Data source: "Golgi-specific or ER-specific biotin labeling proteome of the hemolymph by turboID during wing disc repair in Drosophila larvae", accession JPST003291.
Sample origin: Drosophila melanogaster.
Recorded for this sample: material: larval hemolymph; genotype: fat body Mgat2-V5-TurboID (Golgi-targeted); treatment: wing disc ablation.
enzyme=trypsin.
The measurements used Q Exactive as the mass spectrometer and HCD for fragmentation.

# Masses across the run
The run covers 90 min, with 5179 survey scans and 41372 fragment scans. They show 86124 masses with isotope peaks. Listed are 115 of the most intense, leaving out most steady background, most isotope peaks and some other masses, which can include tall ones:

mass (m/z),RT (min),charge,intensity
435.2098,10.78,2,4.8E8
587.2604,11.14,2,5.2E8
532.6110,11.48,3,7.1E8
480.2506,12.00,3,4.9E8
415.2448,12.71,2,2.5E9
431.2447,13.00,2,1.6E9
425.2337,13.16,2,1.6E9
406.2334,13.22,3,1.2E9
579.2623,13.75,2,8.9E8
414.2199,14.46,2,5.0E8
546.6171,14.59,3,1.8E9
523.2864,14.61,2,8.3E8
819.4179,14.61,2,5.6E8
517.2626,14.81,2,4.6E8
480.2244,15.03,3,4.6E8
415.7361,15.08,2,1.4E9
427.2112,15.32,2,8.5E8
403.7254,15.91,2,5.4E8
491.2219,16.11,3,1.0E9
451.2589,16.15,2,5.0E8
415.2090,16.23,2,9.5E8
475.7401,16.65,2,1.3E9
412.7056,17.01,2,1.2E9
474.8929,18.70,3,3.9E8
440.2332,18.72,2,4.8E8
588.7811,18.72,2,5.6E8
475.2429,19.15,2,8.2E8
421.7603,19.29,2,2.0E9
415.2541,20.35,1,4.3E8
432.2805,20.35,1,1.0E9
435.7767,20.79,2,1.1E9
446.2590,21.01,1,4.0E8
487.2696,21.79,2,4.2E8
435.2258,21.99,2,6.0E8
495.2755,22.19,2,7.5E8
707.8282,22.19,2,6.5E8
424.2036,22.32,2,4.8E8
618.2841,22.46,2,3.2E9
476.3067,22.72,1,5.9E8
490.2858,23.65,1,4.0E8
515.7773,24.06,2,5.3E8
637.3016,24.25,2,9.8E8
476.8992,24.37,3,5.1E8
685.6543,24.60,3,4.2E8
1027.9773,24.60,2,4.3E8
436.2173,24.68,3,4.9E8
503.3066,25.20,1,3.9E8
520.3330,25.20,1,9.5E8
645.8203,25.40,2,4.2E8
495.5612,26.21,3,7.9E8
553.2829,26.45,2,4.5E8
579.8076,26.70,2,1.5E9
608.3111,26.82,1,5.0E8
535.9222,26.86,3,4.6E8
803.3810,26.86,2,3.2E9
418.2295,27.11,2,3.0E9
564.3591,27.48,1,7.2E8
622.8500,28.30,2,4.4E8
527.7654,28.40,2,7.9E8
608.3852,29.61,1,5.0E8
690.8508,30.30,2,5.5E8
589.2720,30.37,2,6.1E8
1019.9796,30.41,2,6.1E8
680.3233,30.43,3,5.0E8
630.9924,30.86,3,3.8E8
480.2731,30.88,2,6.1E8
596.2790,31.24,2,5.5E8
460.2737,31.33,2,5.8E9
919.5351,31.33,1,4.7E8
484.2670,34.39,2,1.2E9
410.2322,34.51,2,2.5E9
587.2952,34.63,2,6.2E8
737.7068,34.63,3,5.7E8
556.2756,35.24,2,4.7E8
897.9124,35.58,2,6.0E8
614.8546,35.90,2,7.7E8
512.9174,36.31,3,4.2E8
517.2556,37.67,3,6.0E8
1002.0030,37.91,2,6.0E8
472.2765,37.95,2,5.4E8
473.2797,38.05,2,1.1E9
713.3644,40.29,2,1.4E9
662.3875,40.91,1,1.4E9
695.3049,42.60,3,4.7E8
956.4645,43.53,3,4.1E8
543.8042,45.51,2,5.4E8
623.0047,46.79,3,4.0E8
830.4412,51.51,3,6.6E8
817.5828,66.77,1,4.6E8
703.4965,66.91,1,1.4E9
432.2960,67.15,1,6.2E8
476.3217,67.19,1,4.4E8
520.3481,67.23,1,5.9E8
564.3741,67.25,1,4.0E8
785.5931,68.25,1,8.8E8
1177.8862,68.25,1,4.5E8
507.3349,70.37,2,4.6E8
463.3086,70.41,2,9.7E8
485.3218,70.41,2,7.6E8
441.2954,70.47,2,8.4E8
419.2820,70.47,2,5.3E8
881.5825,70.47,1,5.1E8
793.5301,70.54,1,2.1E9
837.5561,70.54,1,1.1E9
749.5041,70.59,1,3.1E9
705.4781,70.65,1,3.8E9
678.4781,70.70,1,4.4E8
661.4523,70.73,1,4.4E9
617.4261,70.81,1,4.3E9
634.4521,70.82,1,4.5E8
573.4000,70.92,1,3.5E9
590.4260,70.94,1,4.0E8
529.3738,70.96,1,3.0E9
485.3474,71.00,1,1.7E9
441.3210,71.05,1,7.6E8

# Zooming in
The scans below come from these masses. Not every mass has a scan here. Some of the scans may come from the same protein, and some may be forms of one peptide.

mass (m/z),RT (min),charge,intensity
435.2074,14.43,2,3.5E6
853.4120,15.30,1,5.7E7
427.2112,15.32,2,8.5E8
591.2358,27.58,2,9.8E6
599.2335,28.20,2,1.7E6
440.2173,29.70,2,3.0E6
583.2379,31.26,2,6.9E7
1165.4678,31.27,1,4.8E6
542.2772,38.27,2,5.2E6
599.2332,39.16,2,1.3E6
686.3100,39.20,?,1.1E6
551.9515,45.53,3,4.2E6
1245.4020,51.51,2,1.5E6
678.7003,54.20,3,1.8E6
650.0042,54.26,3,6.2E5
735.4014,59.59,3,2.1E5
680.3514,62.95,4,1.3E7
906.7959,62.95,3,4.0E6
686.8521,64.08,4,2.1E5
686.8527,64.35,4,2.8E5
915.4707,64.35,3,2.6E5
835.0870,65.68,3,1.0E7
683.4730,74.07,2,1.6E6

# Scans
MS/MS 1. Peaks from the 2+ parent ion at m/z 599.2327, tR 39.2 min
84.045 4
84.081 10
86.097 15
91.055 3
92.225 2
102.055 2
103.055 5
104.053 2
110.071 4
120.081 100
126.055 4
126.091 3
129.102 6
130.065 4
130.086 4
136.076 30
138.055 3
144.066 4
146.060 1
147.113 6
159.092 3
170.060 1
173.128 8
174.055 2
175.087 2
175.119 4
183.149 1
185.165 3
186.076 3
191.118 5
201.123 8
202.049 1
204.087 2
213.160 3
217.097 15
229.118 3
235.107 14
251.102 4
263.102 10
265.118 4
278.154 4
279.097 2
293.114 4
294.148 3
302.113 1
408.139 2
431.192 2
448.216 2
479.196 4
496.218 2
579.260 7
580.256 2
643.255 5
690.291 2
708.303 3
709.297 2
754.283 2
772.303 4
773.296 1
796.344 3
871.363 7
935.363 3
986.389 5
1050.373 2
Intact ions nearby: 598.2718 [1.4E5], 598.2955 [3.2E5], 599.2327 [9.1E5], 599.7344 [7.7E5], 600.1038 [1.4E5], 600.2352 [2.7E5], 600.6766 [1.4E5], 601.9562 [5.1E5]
Explained peaks: 147.113 = y1 +K; 278.154 = y2 +M; 496.218 = y3 +W(diox); 643.255 = y4 +M(ox); 772.303 = y5 +E; 935.363 = y6 +Y; 1050.373 = y7 +D; 263.102 = b2 +FD; 129.102 = y1-H2O; 130.086 = y1-NH3; 479.196 = y3-NH3; 579.260 = y4-CH4SO; 708.303 = y5-CH4SO; 754.283 = y5-H2O; 871.363 = y6-CH4SO; 986.389 = y7-CH4SO; 235.107 = a2; 251.102 = internal-DY-CO; 265.118 = internal-YE-CO; 279.097 = internal-DY; 293.114 = internal-YE; 408.139 = internal-DYE; 84.045 = immonium E-H2O; 84.081 = immonium K-NH3; 102.055 = immonium E; 104.053 = immonium M; 120.081 = immonium F; 136.076 = immonium Y; 159.092 = immonium W
Rank 1: FDYEM(ox)W(diox)MK, 0.90
Protein: Larval serum protein 1 alpha chain (Lsp1alpha, P11995) (or a close relative)

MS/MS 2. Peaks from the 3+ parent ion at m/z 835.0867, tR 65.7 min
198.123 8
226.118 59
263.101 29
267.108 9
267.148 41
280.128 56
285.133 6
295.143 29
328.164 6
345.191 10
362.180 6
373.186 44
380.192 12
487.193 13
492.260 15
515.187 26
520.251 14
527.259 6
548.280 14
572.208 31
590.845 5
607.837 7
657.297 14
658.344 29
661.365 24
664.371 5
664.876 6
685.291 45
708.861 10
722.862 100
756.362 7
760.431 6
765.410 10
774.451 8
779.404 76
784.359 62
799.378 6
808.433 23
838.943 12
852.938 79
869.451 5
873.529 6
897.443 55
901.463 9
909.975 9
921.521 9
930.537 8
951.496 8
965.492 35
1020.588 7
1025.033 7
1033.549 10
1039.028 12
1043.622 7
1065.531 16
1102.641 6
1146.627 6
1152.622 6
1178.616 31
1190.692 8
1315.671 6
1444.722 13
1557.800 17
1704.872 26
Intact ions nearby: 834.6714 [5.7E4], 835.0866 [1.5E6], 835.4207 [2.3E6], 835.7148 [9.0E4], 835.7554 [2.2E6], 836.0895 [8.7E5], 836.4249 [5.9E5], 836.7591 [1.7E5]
Explained peaks: 280.128 = y2 +FN; 799.378 = y6; 909.975 = y15++; 515.187 = b4; 572.208 = b5 +G; 685.291 = b6 +L; 784.359 = b7 +V; 897.443 = b8 +L; 1065.531 = b10 +PA; 1178.616 = b11 +I; 1315.671 = b12 +H; 658.344 = b12++; 1444.722 = b13 +E; 722.862 = b13++; 1557.800 = b14 +I; 779.404 = b14++; 1704.872 = b15 +F; 852.938 = b15++; 901.463 = b16++ +P; 965.492 = b17++ +Q; 1039.028 = b18++ +F; 263.101 = y2-NH3; 487.193 = a4; 657.297 = a6; 756.362 = a7; 869.451 = a8; 198.123 = internal-PQ-CO; 226.118 = internal-PQ; 267.108 = internal-HE; 267.148 = internal-FF-CO; 285.133 = internal-FH; 295.143 = internal-FF; 362.180 = internal-IHE-H2O; 373.186 = internal-FPQ; 380.192 = internal-IHE; 520.251 = internal-FPQF; 527.259 = internal-HEIF; 548.280 = internal-PAIHE; 661.365 = internal-PAIHEI
Rank 1: DDFHGLVLPAIHEIFPQFFFN, 0.99
Protein: Larval serum protein 1 alpha chain (Lsp1alpha, P11995)

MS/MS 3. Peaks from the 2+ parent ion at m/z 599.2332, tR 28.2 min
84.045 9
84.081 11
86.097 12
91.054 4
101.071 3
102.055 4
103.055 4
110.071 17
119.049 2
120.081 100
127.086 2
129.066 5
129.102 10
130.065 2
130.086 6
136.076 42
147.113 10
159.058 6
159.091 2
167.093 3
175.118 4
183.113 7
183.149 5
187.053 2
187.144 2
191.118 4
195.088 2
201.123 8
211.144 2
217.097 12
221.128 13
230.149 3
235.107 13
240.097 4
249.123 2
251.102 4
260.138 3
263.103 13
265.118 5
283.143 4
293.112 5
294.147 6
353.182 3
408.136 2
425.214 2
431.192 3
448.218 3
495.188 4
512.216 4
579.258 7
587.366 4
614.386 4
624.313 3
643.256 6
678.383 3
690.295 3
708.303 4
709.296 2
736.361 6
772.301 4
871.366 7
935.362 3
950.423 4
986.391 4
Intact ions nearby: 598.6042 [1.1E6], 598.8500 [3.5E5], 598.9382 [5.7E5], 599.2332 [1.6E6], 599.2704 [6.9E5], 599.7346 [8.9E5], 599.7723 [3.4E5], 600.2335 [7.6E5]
The same precursor as scan 1, but 11 min earlier. A modification may sit on another residue here, which would move the fragments between the two sites. The peaks in common include scan 1's b2, y1, y4, y5 and y6.
Explained peaks: 147.113 = y1 +K; 294.147 = y2 +M(ox); 512.216 = y3 +W(diox); 643.256 = y4 +M; 772.301 = y5 +E; 935.362 = y6 +Y; 263.103 = b2 +FD; 129.102 = y1-H2O; 130.086 = y1-NH3; 230.149 = y2-CH4SO; 448.218 = y3-CH4SO; 495.188 = y3-NH3; 579.258 = y4-CH4SO; 708.303 = y5-CH4SO; 871.366 = y6-CH4SO; 986.391 = y7-CH4SO; 235.107 = a2; 265.118 = internal-YE-CO; 293.112 = internal-YE; 84.045 = immonium E-H2O; 84.081 = immonium K-NH3; 102.055 = immonium E; 120.081 = immonium F; 136.076 = immonium Y; 159.091 = immonium W
Rank 1: FDYEMW(diox)M(ox)K, 0.90
Protein: Larval serum protein 1 alpha chain (Lsp1alpha, P11995) (or a close relative)

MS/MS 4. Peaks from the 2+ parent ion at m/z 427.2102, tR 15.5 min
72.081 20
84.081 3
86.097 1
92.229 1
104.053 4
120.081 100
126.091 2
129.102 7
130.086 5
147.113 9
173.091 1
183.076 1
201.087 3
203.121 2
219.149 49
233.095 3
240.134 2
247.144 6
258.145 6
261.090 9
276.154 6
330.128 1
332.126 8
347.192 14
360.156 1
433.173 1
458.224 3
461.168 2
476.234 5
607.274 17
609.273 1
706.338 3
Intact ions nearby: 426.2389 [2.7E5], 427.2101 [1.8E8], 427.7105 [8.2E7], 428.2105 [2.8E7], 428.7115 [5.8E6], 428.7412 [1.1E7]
Explained peaks: 147.113 = y1 +K; 276.154 = y2 +E; 347.192 = y3 +A; 476.234 = y4 +E; 607.274 = y5 +M; 706.338 = y6 +V; 247.144 = b2 +FV; 129.102 = y1-H2O; 130.086 = y1-NH3; 258.145 = y2-H2O; 458.224 = y4-H2O; 219.149 = a2; 173.091 = internal-EA-CO; 183.076 = internal-EA-H2O; 201.087 = internal-EA; 233.095 = internal-ME-CO; 261.090 = internal-ME; 330.128 = internal-EAE; 332.126 = internal-MEA; 360.156 = internal-VME; 461.168 = internal-MEAE; 72.081 = immonium V; 84.081 = immonium K-NH3; 104.053 = immonium M; 120.081 = immonium F
Rank 1: FVMEAEK, 0.99
Protein: Larval serum protein 1 alpha chain (Lsp1alpha, P11995)

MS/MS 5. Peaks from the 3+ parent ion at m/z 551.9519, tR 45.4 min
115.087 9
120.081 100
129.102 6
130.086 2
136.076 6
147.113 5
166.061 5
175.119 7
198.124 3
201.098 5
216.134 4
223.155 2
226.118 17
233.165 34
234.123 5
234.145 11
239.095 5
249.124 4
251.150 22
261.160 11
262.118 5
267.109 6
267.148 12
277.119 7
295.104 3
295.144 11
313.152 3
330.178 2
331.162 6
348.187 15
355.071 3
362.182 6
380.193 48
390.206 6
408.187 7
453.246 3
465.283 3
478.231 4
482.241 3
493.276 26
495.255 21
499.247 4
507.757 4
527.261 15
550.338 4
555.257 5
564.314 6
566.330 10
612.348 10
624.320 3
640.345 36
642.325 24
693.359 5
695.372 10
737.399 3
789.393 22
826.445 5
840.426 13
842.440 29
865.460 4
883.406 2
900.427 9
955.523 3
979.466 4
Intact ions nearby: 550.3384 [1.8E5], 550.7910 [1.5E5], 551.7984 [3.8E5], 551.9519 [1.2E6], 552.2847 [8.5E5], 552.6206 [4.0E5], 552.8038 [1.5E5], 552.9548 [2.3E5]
Explained peaks: 147.113 = y1 +K; 234.145 = y2 +S; 348.187 = y3 +N; 495.255 = y4 +F; 642.325 = y5 +F; 789.393 = y6 +F; 507.757 = y8++ +PQ; 251.150 = b2 +IH; 380.193 = b3 +E; 493.276 = b4 +I; 640.345 = b5 +F; 737.399 = b6 +P; 865.460 = b7 +Q; 129.102 = y1-H2O; 130.086 = y1-NH3; 216.134 = y2-H2O; 330.178 = y3-H2O; 331.162 = y3-NH3; 478.231 = y4-NH3; 624.320 = y5-H2O; 313.152 = y5-NH3++; 900.427 = y7-NH3; 499.247 = y8-NH3++; 362.182 = b3-H2O; 223.155 = a2; 465.283 = a4; 612.348 = a5; 198.124 = internal-PQ-CO; 226.118 = internal-PQ; 233.165 = internal-IF-CO; 234.123 = internal-FN-CO; 261.160 = internal-IF; 262.118 = internal-FN; 267.109 = internal-HE; 267.148 = internal-FF-CO; 295.144 = internal-FF; 527.261 = internal-HEIF; 120.081 = immonium F
Rank 1: IHEIFPQFFFNSK, 0.99
Protein: Larval serum protein 1 alpha chain (Lsp1alpha, P11995)

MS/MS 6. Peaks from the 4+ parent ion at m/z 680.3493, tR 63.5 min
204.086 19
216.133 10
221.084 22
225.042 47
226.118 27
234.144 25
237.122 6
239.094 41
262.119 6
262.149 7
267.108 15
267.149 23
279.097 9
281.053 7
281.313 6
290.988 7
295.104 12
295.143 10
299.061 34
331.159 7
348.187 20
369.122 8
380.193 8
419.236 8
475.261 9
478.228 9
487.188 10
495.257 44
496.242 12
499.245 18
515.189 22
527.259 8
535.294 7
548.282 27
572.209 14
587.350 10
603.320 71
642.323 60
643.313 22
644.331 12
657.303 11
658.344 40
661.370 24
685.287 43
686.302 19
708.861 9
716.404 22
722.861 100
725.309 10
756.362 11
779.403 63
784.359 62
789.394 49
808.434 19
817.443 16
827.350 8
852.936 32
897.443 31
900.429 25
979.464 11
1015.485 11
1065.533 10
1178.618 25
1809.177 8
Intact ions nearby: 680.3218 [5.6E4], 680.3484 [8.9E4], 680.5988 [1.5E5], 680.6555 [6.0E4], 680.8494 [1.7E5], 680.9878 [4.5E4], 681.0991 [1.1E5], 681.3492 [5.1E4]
Compared with scan 2, the neutral mass is about 215.13 Da heavier. The peaks in common include scan 2's b7, b8, b10, b11, b12++, b13++, b14++ and b15++. Shifted by that mass: that scan's y2 to 495.257 (y4 here).
Explained peaks: 234.144 = y2 +SK; 348.187 = y3 +N; 495.257 = y4 +F; 642.323 = y5 +F; 789.394 = y6 +F; 716.404 = y18+++; 515.189 = b4; 572.209 = b5 +G; 685.287 = b6 +L; 784.359 = b7 +V; 897.443 = b8 +L; 1065.533 = b10 +PA; 1178.618 = b11 +I; 658.344 = b12++ +H; 722.861 = b13++ +E; 779.403 = b14++ +I; 852.936 = b15++ +F; 216.133 = y2-H2O; 331.159 = y3-NH3; 478.228 = y4-NH3; 900.429 = y7-NH3; 499.245 = y8-NH3++; 756.362 = a7; 226.118 = internal-PQ; 262.119 = internal-FN; 267.108 = internal-HE; 267.149 = internal-FF-CO; 295.143 = internal-FF; 380.193 = internal-IHE; 419.236 = internal-PAIH; 527.259 = internal-HEIF; 548.282 = internal-PAIHE; 661.370 = internal-PAIHEI
Rank 1: DDFHGLVLPAIHEIFPQFFFNSK, 0.99
Protein: Larval serum protein 1 alpha chain (Lsp1alpha, P11995)

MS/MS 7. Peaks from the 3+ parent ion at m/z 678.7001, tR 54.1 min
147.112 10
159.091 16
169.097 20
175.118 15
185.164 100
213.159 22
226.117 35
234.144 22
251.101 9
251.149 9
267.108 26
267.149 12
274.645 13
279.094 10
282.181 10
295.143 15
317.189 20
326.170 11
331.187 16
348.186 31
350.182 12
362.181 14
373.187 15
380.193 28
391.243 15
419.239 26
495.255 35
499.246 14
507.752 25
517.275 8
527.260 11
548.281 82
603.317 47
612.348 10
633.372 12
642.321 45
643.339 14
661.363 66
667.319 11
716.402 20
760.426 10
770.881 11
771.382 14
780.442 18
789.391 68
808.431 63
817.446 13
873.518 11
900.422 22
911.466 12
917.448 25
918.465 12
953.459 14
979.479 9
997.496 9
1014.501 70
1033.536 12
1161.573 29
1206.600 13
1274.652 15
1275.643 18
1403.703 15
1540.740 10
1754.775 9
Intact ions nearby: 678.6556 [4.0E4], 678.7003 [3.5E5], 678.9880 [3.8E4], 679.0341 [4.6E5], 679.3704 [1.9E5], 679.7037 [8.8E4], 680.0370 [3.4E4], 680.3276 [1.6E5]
Compared with scan 5, the neutral mass is about 380.24 Da heavier. Shared peaks include that scan's y1, y2, y3, y4, y5, y6 and y8++. Moved by the same mass: that scan's b3 to 760.426 (b7 here), b4 to 873.518 (b8 here).
Explained peaks: 147.112 = y1 +K; 234.144 = y2 +S; 348.186 = y3 +N; 495.255 = y4 +F; 642.321 = y5 +F; 789.391 = y6 +F; 917.448 = y7 +Q; 1014.501 = y8 +P; 507.752 = y8++; 1161.573 = y9 +F; 1274.652 = y10 +I; 1403.703 = y11 +E; 1540.740 = y12 +H; 770.881 = y12++; 911.466 = y15++ +PAI; 213.159 = b2 +VL; 760.426 = b7; 873.518 = b8 +I; 771.382 = y6-H2O; 900.422 = y7-NH3; 499.246 = y8-NH3++; 185.164 = a2; 169.097 = internal-PA; 226.117 = internal-PQ; 251.149 = internal-IH; 267.108 = internal-HE; 267.149 = internal-FF-CO; 282.181 = internal-LPA; 295.143 = internal-FF; 362.181 = internal-IHE-H2O; 373.187 = internal-FPQ; 380.193 = internal-IHE; 419.239 = internal-PAIH; 527.260 = internal-HEIF; 548.281 = internal-PAIHE; 661.363 = internal-PAIHEI; 667.319 = internal-PQFFF
Rank 1: VLPAIHEIFPQFFFNSK, 0.99
Protein: Larval serum protein 1 alpha chain (Lsp1alpha, P11995)

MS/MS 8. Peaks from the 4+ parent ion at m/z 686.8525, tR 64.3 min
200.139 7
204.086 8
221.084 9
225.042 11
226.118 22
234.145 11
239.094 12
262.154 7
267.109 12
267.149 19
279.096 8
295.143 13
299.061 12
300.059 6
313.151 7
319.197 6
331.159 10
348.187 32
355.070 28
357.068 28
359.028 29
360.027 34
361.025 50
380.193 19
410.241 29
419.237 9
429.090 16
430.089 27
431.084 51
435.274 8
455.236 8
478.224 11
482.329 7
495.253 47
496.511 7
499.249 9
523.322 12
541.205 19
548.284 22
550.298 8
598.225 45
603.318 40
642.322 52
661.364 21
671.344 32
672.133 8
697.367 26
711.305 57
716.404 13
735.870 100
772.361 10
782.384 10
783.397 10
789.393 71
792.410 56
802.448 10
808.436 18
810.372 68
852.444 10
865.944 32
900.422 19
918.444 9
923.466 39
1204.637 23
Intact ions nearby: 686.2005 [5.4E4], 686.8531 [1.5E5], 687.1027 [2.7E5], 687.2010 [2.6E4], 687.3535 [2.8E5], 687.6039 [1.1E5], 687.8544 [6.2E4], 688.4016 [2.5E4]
Compared with scan 6, the neutral mass is about 26.01 Da heavier. Shared peaks include that scan's y2, y3, y4, y5, y6 and y18+++. Shifted by that mass: scan 6's b4 to 541.205, b5 to 598.225, b6 to 711.305, b7 to 810.372, b8 to 923.466.
Explained peaks: 234.145 = y2 +SK; 348.187 = y3 +N; 495.253 = y4 +F; 642.322 = y5 +F; 789.393 = y6 +F; 716.404 = y18+++; 541.205 = b4; 598.225 = b5 +G; 711.305 = b6 +L; 810.372 = b7 +V; 923.466 = b8 +L; 1204.637 = b11 +PAI; 671.344 = b12++ +H; 735.870 = b13++ +E; 792.410 = b14++ +I; 865.944 = b15++ +F; 331.159 = y3-NH3; 478.224 = y4-NH3; 313.151 = y5-NH3++; 772.361 = y6-NH3; 900.422 = y7-NH3; 499.249 = y8-NH3++; 783.397 = b14-H2O++; 782.384 = a7; 226.118 = internal-PQ; 267.109 = internal-HE; 267.149 = internal-FF-CO; 295.143 = internal-FF; 380.193 = internal-IHE; 419.237 = internal-PAIH; 455.236 = internal-FHGL; 548.284 = internal-PAIHE; 661.364 = internal-PAIHEI
Rank 1: (+26)-DDFHGLVLPAIHEIFPQFFFNSK, 0.80
Protein: Larval serum protein 1 alpha chain (Lsp1alpha, P11995), if the peptide is right

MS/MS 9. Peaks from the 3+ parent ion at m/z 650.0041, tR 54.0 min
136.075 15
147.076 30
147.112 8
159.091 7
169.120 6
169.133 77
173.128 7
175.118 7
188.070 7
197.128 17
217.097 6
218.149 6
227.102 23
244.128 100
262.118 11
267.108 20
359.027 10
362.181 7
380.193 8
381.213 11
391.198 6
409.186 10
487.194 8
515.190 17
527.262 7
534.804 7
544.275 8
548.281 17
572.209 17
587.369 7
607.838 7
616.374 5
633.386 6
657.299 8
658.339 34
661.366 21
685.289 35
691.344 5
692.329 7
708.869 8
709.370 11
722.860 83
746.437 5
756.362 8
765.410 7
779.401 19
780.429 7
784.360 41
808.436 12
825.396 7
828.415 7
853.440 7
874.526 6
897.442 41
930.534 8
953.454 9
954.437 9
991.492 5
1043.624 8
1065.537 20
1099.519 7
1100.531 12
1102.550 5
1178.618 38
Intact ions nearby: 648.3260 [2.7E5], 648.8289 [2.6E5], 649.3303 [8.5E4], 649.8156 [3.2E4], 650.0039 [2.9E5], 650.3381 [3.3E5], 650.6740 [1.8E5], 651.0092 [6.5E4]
Compared with scan 2, this peptide measures about 555.25 Da lighter. The peaks in common include scan 2's b6, b7, b8, b10, b11, b12++, b13++ and b14++. Shifted by that mass: scan 2's y6 to 244.128 (y2 here).
Explained peaks: 147.076 = y1 +Q; 244.128 = y2 +P; 391.198 = y3 +F; 515.190 = b4; 572.209 = b5 +G; 685.289 = b6 +L; 784.360 = b7 +V; 897.442 = b8 +L; 1065.537 = b10 +PA; 1178.618 = b11 +I; 658.339 = b12++ +H; 722.860 = b13++ +E; 779.401 = b14++ +I; 227.102 = y2-NH3; 487.194 = a4; 657.299 = a6; 756.362 = a7; 267.108 = internal-HE; 362.181 = internal-IHE-H2O; 380.193 = internal-IHE; 527.262 = internal-HEIF; 548.281 = internal-PAIHE; 661.366 = internal-PAIHEI
Rank 1: DDFHGLVLPAIHEIFPQ, 0.99
Protein: Larval serum protein 1 alpha chain (Lsp1alpha, P11995)

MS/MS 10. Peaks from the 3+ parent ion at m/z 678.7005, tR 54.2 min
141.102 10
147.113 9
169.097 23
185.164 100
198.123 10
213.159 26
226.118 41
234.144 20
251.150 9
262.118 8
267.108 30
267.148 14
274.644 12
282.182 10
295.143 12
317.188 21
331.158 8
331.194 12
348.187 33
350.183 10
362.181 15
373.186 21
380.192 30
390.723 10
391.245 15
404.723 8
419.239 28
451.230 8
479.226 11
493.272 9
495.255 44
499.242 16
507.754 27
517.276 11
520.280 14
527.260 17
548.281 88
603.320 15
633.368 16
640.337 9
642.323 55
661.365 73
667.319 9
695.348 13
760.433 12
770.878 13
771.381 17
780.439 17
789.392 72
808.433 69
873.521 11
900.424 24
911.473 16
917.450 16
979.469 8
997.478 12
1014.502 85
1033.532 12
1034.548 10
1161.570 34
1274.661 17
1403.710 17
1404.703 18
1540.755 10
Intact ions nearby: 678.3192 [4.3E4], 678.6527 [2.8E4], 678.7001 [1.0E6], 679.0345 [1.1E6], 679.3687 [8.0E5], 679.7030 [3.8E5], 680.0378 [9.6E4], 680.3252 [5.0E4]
Same precursor as scan 7 and at about the same time. Recurring here: that scan's y7, y8, y8++, y9, y10, y12, y12++ and y15++.
Explained peaks: 147.113 = y1 +K; 234.144 = y2 +S; 348.187 = y3 +N; 495.255 = y4 +F; 642.323 = y5 +F; 789.392 = y6 +F; 917.450 = y7 +Q; 1014.502 = y8 +P; 507.754 = y8++; 1161.570 = y9 +F; 1274.661 = y10 +I; 1540.755 = y12 +HE; 770.878 = y12++; 911.473 = y15++ +PAI; 213.159 = b2 +VL; 760.433 = b7; 873.521 = b8 +I; 331.158 = y3-NH3; 771.381 = y6-H2O; 900.424 = y7-NH3; 997.478 = y8-NH3; 499.242 = y8-NH3++; 185.164 = a2; 141.102 = internal-PA-CO; 169.097 = internal-PA; 198.123 = internal-PQ-CO; 226.118 = internal-PQ; 251.150 = internal-IH; 262.118 = internal-FN; 267.108 = internal-HE; 267.148 = internal-FF-CO; 282.182 = internal-LPA; 295.143 = internal-FF; 362.181 = internal-IHE-H2O; 373.186 = internal-FPQ; 380.192 = internal-IHE; 419.239 = internal-PAIH; 451.230 = internal-AIHE; 493.272 = internal-IHEI; 527.260 = internal-HEIF; 548.281 = internal-PAIHE; 661.365 = internal-PAIHEI; 667.319 = internal-PQFFF
Rank 1: VLPAIHEIFPQFFFNSK, 0.99
Protein: Larval serum protein 1 alpha chain (Lsp1alpha, P11995)

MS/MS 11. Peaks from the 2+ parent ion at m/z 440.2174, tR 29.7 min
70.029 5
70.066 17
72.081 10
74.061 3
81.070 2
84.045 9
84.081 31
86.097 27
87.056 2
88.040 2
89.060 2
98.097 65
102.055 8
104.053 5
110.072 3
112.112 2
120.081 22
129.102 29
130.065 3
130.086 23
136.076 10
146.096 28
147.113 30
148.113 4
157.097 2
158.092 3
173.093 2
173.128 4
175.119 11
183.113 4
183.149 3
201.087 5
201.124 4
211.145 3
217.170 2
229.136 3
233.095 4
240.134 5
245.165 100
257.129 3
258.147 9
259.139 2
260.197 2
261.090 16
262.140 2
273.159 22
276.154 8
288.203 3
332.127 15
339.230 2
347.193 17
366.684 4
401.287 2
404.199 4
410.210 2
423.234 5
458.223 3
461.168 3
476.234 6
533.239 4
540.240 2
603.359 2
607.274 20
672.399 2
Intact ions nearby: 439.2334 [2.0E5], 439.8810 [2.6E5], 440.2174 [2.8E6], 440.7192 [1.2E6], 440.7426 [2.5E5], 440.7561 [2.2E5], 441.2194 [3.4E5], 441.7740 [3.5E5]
Against scan 4, this peptide measures about 26.01 Da heavier. The peaks in common include scan 4's y1, y2, y3, y4 and y5. Shifted by that mass: that scan's b2 to 273.159.
Explained peaks: 147.113 = y1 +K; 276.154 = y2 +E; 347.193 = y3 +A; 476.234 = y4 +E; 607.274 = y5 +M; 273.159 = b2 +(+26)-FV; 404.199 = b3 +M; 533.239 = b4 +E; 129.102 = y1-H2O; 130.086 = y1-NH3; 258.147 = y2-H2O; 458.223 = y4-H2O; 146.096 = a1; 245.165 = a2; 173.093 = internal-EA-CO; 201.087 = internal-EA; 233.095 = internal-ME-CO; 261.090 = internal-ME; 332.127 = internal-MEA; 461.168 = internal-MEAE; 72.081 = immonium V; 84.045 = immonium E-H2O; 84.081 = immonium K-NH3; 102.055 = immonium E; 104.053 = immonium M; 120.081 = immonium F
Rank 1: (+26)-FVMEAEK, 0.85
Protein: Larval serum protein 1 alpha chain (Lsp1alpha, P11995)

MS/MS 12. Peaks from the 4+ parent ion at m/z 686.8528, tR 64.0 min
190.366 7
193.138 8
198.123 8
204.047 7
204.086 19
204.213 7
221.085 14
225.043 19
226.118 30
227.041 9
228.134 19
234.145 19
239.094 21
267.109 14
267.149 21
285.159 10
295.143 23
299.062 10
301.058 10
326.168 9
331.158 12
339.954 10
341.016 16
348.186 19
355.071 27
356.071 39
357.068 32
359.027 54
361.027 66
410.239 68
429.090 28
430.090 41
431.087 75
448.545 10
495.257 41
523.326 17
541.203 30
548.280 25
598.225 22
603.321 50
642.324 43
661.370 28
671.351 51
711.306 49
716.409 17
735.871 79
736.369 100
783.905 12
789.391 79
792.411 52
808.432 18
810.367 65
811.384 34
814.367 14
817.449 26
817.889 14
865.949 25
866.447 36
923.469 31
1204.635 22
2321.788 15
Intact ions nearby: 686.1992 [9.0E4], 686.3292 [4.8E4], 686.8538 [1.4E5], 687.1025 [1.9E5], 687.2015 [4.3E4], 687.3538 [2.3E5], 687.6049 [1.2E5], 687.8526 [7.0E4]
Against scan 6, the neutral mass is about 26.01 Da heavier. Recurring here: scan 6's y2, y3, y4, y5 and y6. Shifted by that mass: that scan's b4 to 541.203, b5 to 598.225, b6 to 711.306, b8 to 923.469, b11 to 1204.635.
Explained peaks: 234.145 = y2 +SK; 348.186 = y3 +N; 495.257 = y4 +F; 642.324 = y5 +F; 789.391 = y6 +F; 541.203 = b4; 598.225 = b5 +G; 711.306 = b6 +L; 923.469 = b8 +VL; 1204.635 = b11 +PAI; 671.351 = b12++ +H; 735.871 = b13++ +E; 792.411 = b14++ +I; 865.949 = b15++ +F; 331.158 = y3-NH3; 548.280 = internal-PAIHE; 661.370 = internal-PAIHEI; 736.369 = b13++ isotope; 866.447 = b15++ isotope
Rank 1: (+26)-DDFHGLVLPAIHEIFPQFFFNSK, 0.60
Protein: Larval serum protein 1 alpha chain (Lsp1alpha, P11995), if the peptide is right

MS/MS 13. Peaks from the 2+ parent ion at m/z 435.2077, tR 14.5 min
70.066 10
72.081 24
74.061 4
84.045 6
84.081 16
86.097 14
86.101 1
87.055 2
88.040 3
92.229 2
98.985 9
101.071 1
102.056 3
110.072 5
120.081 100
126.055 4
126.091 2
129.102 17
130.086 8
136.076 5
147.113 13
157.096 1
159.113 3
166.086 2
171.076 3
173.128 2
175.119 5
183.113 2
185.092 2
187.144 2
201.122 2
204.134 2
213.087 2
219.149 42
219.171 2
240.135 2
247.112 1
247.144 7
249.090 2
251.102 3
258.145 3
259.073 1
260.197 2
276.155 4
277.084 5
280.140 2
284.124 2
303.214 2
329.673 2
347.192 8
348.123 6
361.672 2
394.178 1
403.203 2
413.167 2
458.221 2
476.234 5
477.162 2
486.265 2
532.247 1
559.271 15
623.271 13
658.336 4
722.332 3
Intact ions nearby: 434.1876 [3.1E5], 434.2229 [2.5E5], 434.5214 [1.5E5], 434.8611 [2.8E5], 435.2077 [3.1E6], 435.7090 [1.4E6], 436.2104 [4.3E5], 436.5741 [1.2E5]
Compared with scan 4, this peptide measures about 16.00 Da heavier. The peaks in common include that scan's b2, y1, y2, y3 and y4. Moved by the same mass: scan 4's y5 to 623.271, y6 to 722.332.
Explained peaks: 147.113 = y1 +K; 276.155 = y2 +E; 347.192 = y3 +A; 476.234 = y4 +E; 623.271 = y5 +M(ox); 722.332 = y6 +V; 361.672 = y6++; 247.144 = b2 +FV; 394.178 = b3 +M(ox); 129.102 = y1-H2O; 130.086 = y1-NH3; 258.145 = y2-H2O; 458.221 = y4-H2O; 559.271 = y5-CH4SO; 658.336 = y6-CH4SO; 329.673 = y6-CH4SO++; 219.149 = a2; 247.112 = internal-VM(ox); 249.090 = internal-M(ox)E-CO; 259.073 = internal-M(ox)E-H2O; 277.084 = internal-M(ox)E; 348.123 = internal-M(ox)EA; 477.162 = internal-M(ox)EAE; 72.081 = immonium V; 84.045 = immonium E-H2O; 84.081 = immonium K-NH3; 102.056 = immonium E; 120.081 = immonium F
Rank 1: FVM(ox)EAEK, 0.99
Protein: Larval serum protein 1 alpha chain (Lsp1alpha, P11995)

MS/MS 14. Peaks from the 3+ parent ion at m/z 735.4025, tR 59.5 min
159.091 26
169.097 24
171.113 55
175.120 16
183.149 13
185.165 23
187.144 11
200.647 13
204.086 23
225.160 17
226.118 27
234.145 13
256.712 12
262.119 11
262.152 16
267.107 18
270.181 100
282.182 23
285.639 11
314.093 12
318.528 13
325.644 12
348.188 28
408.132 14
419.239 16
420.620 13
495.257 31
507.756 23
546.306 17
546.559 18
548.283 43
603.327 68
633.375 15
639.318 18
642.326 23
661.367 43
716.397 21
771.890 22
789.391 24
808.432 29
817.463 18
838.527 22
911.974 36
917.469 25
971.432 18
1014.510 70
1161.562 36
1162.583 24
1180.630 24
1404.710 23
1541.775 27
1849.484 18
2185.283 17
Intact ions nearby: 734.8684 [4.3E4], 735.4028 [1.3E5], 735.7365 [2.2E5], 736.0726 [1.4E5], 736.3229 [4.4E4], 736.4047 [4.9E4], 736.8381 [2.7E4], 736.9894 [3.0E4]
Compared with scan 10, this peptide measures about 170.11 Da heavier. Shared peaks include scan 10's y2, y3, y4, y5, y6, y8, y8++ and y9.
Explained peaks: 234.145 = y2 +SK; 348.188 = y3 +N; 495.257 = y4 +F; 642.326 = y5 +F; 789.391 = y6 +F; 1014.510 = y8 +PQ; 507.756 = y8++; 1161.562 = y9 +F; 716.397 = y18+++; 171.113 = b2 +GL; 270.181 = b3 +V; 282.182 = internal-LPA; 419.239 = internal-PAIH; 548.283 = internal-PAIHE; 661.367 = internal-PAIHEI
Rank 1: GLVLPAIHEIFPQFFFNSK, 0.99
Protein: Larval serum protein 1 alpha chain (Lsp1alpha, P11995)

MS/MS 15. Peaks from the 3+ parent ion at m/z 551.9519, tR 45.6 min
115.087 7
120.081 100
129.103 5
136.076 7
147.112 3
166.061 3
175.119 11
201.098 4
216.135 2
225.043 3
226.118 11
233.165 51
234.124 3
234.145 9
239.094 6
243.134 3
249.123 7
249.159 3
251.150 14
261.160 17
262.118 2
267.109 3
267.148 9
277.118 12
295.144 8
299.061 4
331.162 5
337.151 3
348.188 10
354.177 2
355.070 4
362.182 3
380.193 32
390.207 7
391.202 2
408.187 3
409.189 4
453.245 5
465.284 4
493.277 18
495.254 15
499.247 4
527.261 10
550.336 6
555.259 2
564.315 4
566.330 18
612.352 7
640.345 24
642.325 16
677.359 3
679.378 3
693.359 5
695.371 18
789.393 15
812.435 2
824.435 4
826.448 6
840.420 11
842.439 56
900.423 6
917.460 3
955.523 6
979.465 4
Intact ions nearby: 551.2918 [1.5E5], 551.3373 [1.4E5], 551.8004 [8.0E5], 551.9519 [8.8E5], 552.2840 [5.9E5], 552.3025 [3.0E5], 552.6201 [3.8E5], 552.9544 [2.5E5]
The same precursor as scan 5 and at about the same time. Shared peaks include scan 5's b4, b5, y1, y2, y3, y4, y5 and y6.
Explained peaks: 147.112 = y1 +K; 234.145 = y2 +S; 348.188 = y3 +N; 495.254 = y4 +F; 642.325 = y5 +F; 789.393 = y6 +F; 917.460 = y7 +Q; 251.150 = b2 +IH; 380.193 = b3 +E; 493.277 = b4 +I; 640.345 = b5 +F; 129.103 = y1-H2O; 216.135 = y2-H2O; 331.162 = y3-NH3; 900.423 = y7-NH3; 499.247 = y8-NH3++; 362.182 = b3-H2O; 465.284 = a4; 612.352 = a5; 226.118 = internal-PQ; 233.165 = internal-IF-CO; 234.124 = internal-FN-CO; 243.134 = internal-EI; 261.160 = internal-IF; 262.118 = internal-FN; 267.109 = internal-HE; 267.148 = internal-FF-CO; 295.144 = internal-FF; 409.189 = internal-FFN; 527.261 = internal-HEIF; 120.081 = immonium F
Rank 1: IHEIFPQFFFNSK, 0.99
Protein: Larval serum protein 1 alpha chain (Lsp1alpha, P11995)

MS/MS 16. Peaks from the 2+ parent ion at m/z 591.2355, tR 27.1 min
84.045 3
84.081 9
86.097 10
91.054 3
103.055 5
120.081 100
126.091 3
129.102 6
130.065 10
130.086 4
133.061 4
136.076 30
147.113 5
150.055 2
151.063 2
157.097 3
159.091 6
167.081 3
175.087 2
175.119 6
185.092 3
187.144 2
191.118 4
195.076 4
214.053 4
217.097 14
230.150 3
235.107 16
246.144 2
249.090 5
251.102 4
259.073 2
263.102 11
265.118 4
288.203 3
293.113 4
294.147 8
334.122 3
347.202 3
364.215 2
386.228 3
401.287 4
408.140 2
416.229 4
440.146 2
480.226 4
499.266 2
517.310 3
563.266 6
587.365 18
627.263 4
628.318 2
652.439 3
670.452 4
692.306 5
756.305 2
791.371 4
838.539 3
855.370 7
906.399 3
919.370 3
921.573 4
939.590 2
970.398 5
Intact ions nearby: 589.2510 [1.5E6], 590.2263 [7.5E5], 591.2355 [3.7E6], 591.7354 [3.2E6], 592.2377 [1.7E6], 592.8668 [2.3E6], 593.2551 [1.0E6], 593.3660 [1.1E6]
Against scan 1, this peptide measures about 15.99 Da lighter. The peaks in common include scan 1's b2 and y1. Moved by the same mass: that scan's y3 to 480.226, y4 to 627.263, y5 to 756.305, y6 to 919.370.
Explained peaks: 147.113 = y1 +K; 294.147 = y2 +M(ox); 480.226 = y3 +W; 627.263 = y4 +M(ox); 756.305 = y5 +E; 919.370 = y6 +Y; 263.102 = b2 +FD; 129.102 = y1-H2O; 130.086 = y1-NH3; 230.150 = y2-CH4SO; 416.229 = y3-CH4SO; 563.266 = y4-CH4SO; 692.306 = y5-CH4SO; 855.370 = y6-CH4SO; 970.398 = y7-CH4SO; 235.107 = a2; 265.118 = internal-YE-CO; 293.113 = internal-YE; 334.122 = internal-M(ox)W; 408.140 = internal-DYE; 440.146 = internal-YEM(ox); 84.045 = immonium E-H2O; 84.081 = immonium K-NH3; 120.081 = immonium F; 136.076 = immonium Y; 159.091 = immonium W
Rank 1: FDYEM(ox)WM(ox)K, 0.99
Protein: Larval serum protein 1 alpha chain (Lsp1alpha, P11995) (or a close relative)

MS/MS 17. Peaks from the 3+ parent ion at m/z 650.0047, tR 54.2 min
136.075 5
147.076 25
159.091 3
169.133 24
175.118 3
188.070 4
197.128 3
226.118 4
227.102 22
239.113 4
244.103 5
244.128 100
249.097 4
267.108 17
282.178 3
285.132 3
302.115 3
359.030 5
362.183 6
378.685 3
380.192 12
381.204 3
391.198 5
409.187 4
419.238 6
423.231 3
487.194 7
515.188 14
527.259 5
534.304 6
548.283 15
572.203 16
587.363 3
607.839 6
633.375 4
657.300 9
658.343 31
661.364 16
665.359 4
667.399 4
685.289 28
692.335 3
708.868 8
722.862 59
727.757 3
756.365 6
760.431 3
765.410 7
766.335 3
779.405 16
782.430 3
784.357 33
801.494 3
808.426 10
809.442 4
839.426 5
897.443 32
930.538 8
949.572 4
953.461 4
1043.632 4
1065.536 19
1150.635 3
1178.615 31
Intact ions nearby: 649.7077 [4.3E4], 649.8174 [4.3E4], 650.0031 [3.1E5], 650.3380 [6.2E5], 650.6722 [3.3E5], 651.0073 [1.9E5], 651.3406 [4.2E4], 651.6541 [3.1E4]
The same precursor as scan 9 and at about the same time. Recurring here: that scan's b10, b11, b12++, b13++, b14++, y1, y2 and y3.
Explained peaks: 147.076 = y1 +Q; 244.128 = y2 +P; 391.198 = y3 +F; 515.188 = b4; 572.203 = b5 +G; 685.289 = b6 +L; 784.357 = b7 +V; 897.443 = b8 +L; 1065.536 = b10 +PA; 1178.615 = b11 +I; 658.343 = b12++ +H; 722.862 = b13++ +E; 779.405 = b14++ +I; 226.118 = y2-H2O; 227.102 = y2-NH3; 249.097 = b4-H2O++; 487.194 = a4; 657.300 = a6; 756.365 = a7; 239.113 = internal-HE-CO; 267.108 = internal-HE; 282.178 = internal-LPA; 285.132 = internal-FH; 362.183 = internal-IHE-H2O; 380.192 = internal-IHE; 419.238 = internal-PAIH; 527.259 = internal-HEIF; 548.283 = internal-PAIHE; 661.364 = internal-PAIHEI
Rank 1: DDFHGLVLPAIHEIFPQ, 0.99
Protein: Larval serum protein 1 alpha chain (Lsp1alpha, P11995)

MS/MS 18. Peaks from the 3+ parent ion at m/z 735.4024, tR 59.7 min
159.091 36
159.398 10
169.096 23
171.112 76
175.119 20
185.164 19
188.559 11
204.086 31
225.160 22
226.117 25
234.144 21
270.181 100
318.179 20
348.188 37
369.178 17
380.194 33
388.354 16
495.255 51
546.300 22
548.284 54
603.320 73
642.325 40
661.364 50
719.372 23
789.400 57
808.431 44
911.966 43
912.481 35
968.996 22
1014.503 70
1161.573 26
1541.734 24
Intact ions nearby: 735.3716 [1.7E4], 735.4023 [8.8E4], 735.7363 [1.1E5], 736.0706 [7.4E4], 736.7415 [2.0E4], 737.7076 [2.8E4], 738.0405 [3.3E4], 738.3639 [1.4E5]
Same precursor as scan 14 and at about the same time. Shared peaks include scan 14's b3, y2, y3, y4, y5, y6, y8 and y9.
Explained peaks: 234.144 = y2 +SK; 348.188 = y3 +N; 495.255 = y4 +F; 642.325 = y5 +F; 789.400 = y6 +F; 1014.503 = y8 +PQ; 1161.573 = y9 +F; 171.112 = b2 +GL; 270.181 = b3 +V; 169.096 = internal-PA; 226.117 = internal-PQ; 380.194 = internal-IHE; 548.284 = internal-PAIHE; 661.364 = internal-PAIHEI
Rank 1: GLVLPAIHEIFPQFFFNSK, 0.99
Protein: Larval serum protein 1 alpha chain (Lsp1alpha, P11995)

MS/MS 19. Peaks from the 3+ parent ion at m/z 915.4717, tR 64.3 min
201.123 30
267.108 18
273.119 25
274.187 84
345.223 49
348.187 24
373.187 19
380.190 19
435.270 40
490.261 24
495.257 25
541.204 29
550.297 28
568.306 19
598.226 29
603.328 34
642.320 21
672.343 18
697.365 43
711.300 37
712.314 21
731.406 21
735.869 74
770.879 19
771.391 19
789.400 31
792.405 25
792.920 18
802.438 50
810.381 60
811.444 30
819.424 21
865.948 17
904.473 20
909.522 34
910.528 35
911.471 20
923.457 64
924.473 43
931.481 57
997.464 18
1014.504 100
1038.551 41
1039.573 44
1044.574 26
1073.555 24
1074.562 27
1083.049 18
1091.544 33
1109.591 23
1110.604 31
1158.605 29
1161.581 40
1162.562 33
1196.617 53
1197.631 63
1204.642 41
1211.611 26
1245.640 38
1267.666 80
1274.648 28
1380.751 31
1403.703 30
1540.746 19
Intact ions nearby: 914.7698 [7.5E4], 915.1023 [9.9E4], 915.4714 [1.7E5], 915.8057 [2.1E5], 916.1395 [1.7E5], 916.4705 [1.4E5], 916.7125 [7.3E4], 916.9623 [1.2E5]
Explained peaks: 348.187 = y3 +NSK; 495.257 = y4 +F; 642.320 = y5 +F; 789.400 = y6 +F; 1014.504 = y8 +PQ; 1161.581 = y9 +F; 1274.648 = y10 +I; 1403.703 = y11 +E; 1540.746 = y12 +H; 770.879 = y12++; 911.471 = y15++ +PAI; 541.204 = b4; 598.226 = b5 +G; 711.300 = b6 +L; 810.381 = b7 +V; 923.457 = b8 +L; 1091.544 = b10 +PA; 1204.642 = b11 +I; 735.869 = b13++ +HE; 792.405 = b14++ +I; 865.948 = b15++ +F; 771.391 = y6-H2O; 997.464 = y8-NH3; 1073.555 = b10-H2O; 373.187 = internal-FPQ; 380.190 = internal-IHE; 1074.562 = b10-H2O isotope
Rank 1: (+26)-DDFHGLVLPAIHEIFPQFFFNSK, 0.25
Protein: Larval serum protein 1 alpha chain (Lsp1alpha, P11995), if the peptide is right

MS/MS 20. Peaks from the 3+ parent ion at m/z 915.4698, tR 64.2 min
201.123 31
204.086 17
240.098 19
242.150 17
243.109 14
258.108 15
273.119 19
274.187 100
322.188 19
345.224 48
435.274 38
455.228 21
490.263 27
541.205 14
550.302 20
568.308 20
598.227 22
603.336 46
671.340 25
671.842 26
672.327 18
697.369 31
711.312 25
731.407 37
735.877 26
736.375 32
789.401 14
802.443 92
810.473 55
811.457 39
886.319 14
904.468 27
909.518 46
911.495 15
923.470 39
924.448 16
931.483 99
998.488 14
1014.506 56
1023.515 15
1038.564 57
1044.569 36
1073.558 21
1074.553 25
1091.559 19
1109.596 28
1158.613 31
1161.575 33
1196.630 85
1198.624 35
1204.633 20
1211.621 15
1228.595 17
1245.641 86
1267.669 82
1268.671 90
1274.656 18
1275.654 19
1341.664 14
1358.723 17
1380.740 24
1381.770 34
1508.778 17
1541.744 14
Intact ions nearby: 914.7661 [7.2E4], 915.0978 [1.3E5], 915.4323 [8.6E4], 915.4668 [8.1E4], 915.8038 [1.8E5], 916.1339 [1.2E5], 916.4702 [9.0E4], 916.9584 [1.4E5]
Against scan 6, this peptide measures about 26.02 Da heavier. Recurring here: scan 6's y6. Shifted by that mass: scan 6's b4 to 541.205, b5 to 598.227, b6 to 711.312, b8 to 923.470, b10 to 1091.559.
Explained peaks: 789.401 = y6; 1014.506 = y8 +PQ; 1161.575 = y9 +F; 1274.656 = y10 +I; 541.205 = b4; 598.227 = b5 +G; 711.312 = b6 +L; 923.470 = b8 +VL; 1091.559 = b10 +PA; 1204.633 = b11 +I; 671.340 = b12++ +H; 735.877 = b13++ +E; 1073.558 = b10-H2O; 671.842 = b12++ isotope; 736.375 = b13++ isotope; 1074.553 = b10-H2O isotope; 1275.654 = y10 isotope
Rank 1: (+26)-DDFHGLVLPAIHEIFPQFFFNSK, 0.55
Protein: Larval serum protein 1 alpha chain (Lsp1alpha, P11995), if the peptide is right

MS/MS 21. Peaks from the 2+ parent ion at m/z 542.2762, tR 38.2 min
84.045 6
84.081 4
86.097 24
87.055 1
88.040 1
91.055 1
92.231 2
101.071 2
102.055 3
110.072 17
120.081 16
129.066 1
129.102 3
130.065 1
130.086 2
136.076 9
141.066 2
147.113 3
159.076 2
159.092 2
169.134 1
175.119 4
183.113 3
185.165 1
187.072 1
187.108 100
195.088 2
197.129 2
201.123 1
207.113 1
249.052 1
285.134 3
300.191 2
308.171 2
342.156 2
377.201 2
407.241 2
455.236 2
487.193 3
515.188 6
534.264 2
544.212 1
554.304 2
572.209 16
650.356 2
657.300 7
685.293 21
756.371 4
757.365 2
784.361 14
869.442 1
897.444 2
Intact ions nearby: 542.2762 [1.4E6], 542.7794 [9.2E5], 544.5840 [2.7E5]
Against scan 9, this peptide measures about 864.45 Da lighter. Recurring here: scan 9's b4, b5, b6, b7 and b8.
Explained peaks: 187.108 = y2 +PA; 300.191 = y3 +L; 515.188 = b4; 572.209 = b5 +G; 685.293 = b6 +L; 784.361 = b7 +V; 897.444 = b8 +L; 88.040 = a1; 487.193 = a4; 544.212 = a5; 657.300 = a6; 756.371 = a7; 195.088 = internal-HG; 285.134 = internal-FH; 308.171 = internal-HGL; 342.156 = internal-FHG; 407.241 = internal-HGLV; 455.236 = internal-FHGL; 86.097 = immonium L/I; 110.072 = immonium H; 120.081 = immonium F
Rank 1: DDFHGLVLPA, 0.95
Protein: Larval serum protein 1 alpha chain (Lsp1alpha, P11995)

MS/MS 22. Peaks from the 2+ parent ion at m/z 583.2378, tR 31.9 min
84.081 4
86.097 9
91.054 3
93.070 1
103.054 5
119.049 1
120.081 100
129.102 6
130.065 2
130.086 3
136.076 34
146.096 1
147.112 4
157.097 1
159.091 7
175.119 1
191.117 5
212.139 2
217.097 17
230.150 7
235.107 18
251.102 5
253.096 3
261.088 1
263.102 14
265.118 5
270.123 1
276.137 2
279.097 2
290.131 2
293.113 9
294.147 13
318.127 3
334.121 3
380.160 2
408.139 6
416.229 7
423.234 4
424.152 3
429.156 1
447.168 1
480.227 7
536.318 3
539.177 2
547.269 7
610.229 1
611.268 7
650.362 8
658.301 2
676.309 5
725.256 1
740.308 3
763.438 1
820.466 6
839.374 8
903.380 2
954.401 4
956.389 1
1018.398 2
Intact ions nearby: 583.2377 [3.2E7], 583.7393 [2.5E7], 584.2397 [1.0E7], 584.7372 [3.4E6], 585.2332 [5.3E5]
Compared with scan 16, the neutral mass is about 16.00 Da lighter. Recurring here: scan 16's b2, y1, y2 and y3. Shifted by that mass: scan 16's y4 to 611.268, y5 to 740.308, y6 to 903.380.
Explained peaks: 147.112 = y1 +K; 294.147 = y2 +M(ox); 480.227 = y3 +W; 611.268 = y4 +M; 740.308 = y5 +E; 903.380 = y6 +Y; 1018.398 = y7 +D; 263.102 = b2 +FD; 129.102 = y1-H2O; 130.086 = y1-NH3; 230.150 = y2-CH4SO; 276.137 = y2-H2O; 416.229 = y3-CH4SO; 547.269 = y4-CH4SO; 676.309 = y5-CH4SO; 839.374 = y6-CH4SO; 954.401 = y7-CH4SO; 235.107 = a2; 251.102 = internal-DY-CO; 261.088 = internal-EM; 265.118 = internal-YE-CO; 279.097 = internal-DY; 290.131 = internal-MW-CO; 293.113 = internal-YE; 318.127 = internal-MW; 334.121 = internal-WM(ox); 408.139 = internal-DYE; 424.152 = internal-YEM; 429.156 = internal-EMW-H2O; 447.168 = internal-EMW; 539.177 = internal-DYEM; 610.229 = internal-YEMW; 84.081 = immonium K-NH3; 120.081 = immonium F; 136.076 = immonium Y; 159.091 = immonium W
Rank 1: FDYEMWM(ox)K, 0.99
Protein: Larval serum protein 1 alpha chain (Lsp1alpha, P11995) (or a close relative)

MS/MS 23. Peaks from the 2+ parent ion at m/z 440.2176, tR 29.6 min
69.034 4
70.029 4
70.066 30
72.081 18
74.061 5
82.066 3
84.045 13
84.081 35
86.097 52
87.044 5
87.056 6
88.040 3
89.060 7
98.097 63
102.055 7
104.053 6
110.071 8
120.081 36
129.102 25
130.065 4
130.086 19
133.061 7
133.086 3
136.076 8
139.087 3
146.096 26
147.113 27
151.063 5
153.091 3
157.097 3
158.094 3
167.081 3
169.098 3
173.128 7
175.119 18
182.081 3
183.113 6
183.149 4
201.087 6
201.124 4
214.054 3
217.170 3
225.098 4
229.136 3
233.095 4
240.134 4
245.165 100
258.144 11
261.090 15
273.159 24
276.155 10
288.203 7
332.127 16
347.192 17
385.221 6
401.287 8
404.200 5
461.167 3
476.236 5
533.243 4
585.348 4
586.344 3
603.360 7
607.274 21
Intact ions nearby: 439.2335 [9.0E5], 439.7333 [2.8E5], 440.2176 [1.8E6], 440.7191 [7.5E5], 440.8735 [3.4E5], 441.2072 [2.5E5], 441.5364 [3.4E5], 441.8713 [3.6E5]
The same precursor as scan 11 and at about the same time. Recurring here: that scan's b2, b3, b4, y1, y2, y3, y4 and y5.
Explained peaks: 147.113 = y1 +K; 276.155 = y2 +E; 347.192 = y3 +A; 476.236 = y4 +E; 607.274 = y5 +M; 273.159 = b2 +(+26)-FV; 404.200 = b3 +M; 533.243 = b4 +E; 129.102 = y1-H2O; 130.086 = y1-NH3; 258.144 = y2-H2O; 146.096 = a1; 245.165 = a2; 201.087 = internal-EA; 233.095 = internal-ME-CO; 261.090 = internal-ME; 332.127 = internal-MEA; 461.167 = internal-MEAE; 72.081 = immonium V; 84.045 = immonium E-H2O; 84.081 = immonium K-NH3; 102.055 = immonium E; 104.053 = immonium M; 120.081 = immonium F
Rank 1: (+26)-FVMEAEK, 0.85
Protein: Larval serum protein 1 alpha chain (Lsp1alpha, P11995)

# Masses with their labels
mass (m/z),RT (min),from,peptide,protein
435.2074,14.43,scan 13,FVM(ox)EAEK,Lsp1alpha
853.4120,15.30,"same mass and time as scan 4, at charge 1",FVMEAEK,Lsp1alpha
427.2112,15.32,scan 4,FVMEAEK,Lsp1alpha
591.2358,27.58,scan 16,FDYEM(ox)WM(ox)K,Lsp1alpha (or a close relative)
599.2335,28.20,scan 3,FDYEMW(diox)M(ox)K,Lsp1alpha (or a close relative)
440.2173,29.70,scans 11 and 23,(+26)-FVMEAEK,Lsp1alpha
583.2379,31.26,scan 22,FDYEMWM(ox)K,Lsp1alpha (or a close relative)
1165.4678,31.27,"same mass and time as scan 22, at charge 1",FDYEMWM(ox)K,Lsp1alpha (or a close relative)
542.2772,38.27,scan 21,DDFHGLVLPA,Lsp1alpha
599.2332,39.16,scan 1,FDYEM(ox)W(diox)MK,Lsp1alpha (or a close relative)
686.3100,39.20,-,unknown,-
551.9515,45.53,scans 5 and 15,IHEIFPQFFFNSK,Lsp1alpha
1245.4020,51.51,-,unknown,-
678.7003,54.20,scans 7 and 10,VLPAIHEIFPQFFFNSK,Lsp1alpha
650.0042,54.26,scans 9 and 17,DDFHGLVLPAIHEIFPQ,Lsp1alpha
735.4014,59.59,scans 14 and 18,GLVLPAIHEIFPQFFFNSK,Lsp1alpha
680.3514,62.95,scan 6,DDFHGLVLPAIHEIFPQFFFNSK,Lsp1alpha
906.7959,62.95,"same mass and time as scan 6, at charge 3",DDFHGLVLPAIHEIFPQFFFNSK,Lsp1alpha
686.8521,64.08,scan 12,(+26)-DDFHGLVLPAIHEIFPQFFFNSK (uncertain),"Lsp1alpha, if the peptide is right"
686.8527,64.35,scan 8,(+26)-DDFHGLVLPAIHEIFPQFFFNSK (uncertain),"Lsp1alpha, if the peptide is right"
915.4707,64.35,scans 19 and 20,(+26)-DDFHGLVLPAIHEIFPQFFFNSK (uncertain),"Lsp1alpha, if the peptide is right"
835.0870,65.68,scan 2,DDFHGLVLPAIHEIFPQFFFN,Lsp1alpha
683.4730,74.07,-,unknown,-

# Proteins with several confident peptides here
- Scans 1, 2, 3, 4, 5, 6, 7, 9, 10, 11, 13, 14, 15, 16, 17, 18, 21, 22 and 23: 9 peptides of Larval serum protein 1 alpha chain (Lsp1alpha, P11995). These scans cover residues 150-187 of its 816 residues. 1 of the peptides could also come from a close relative. Scans 8, 12, 19 and 20 may belong here too.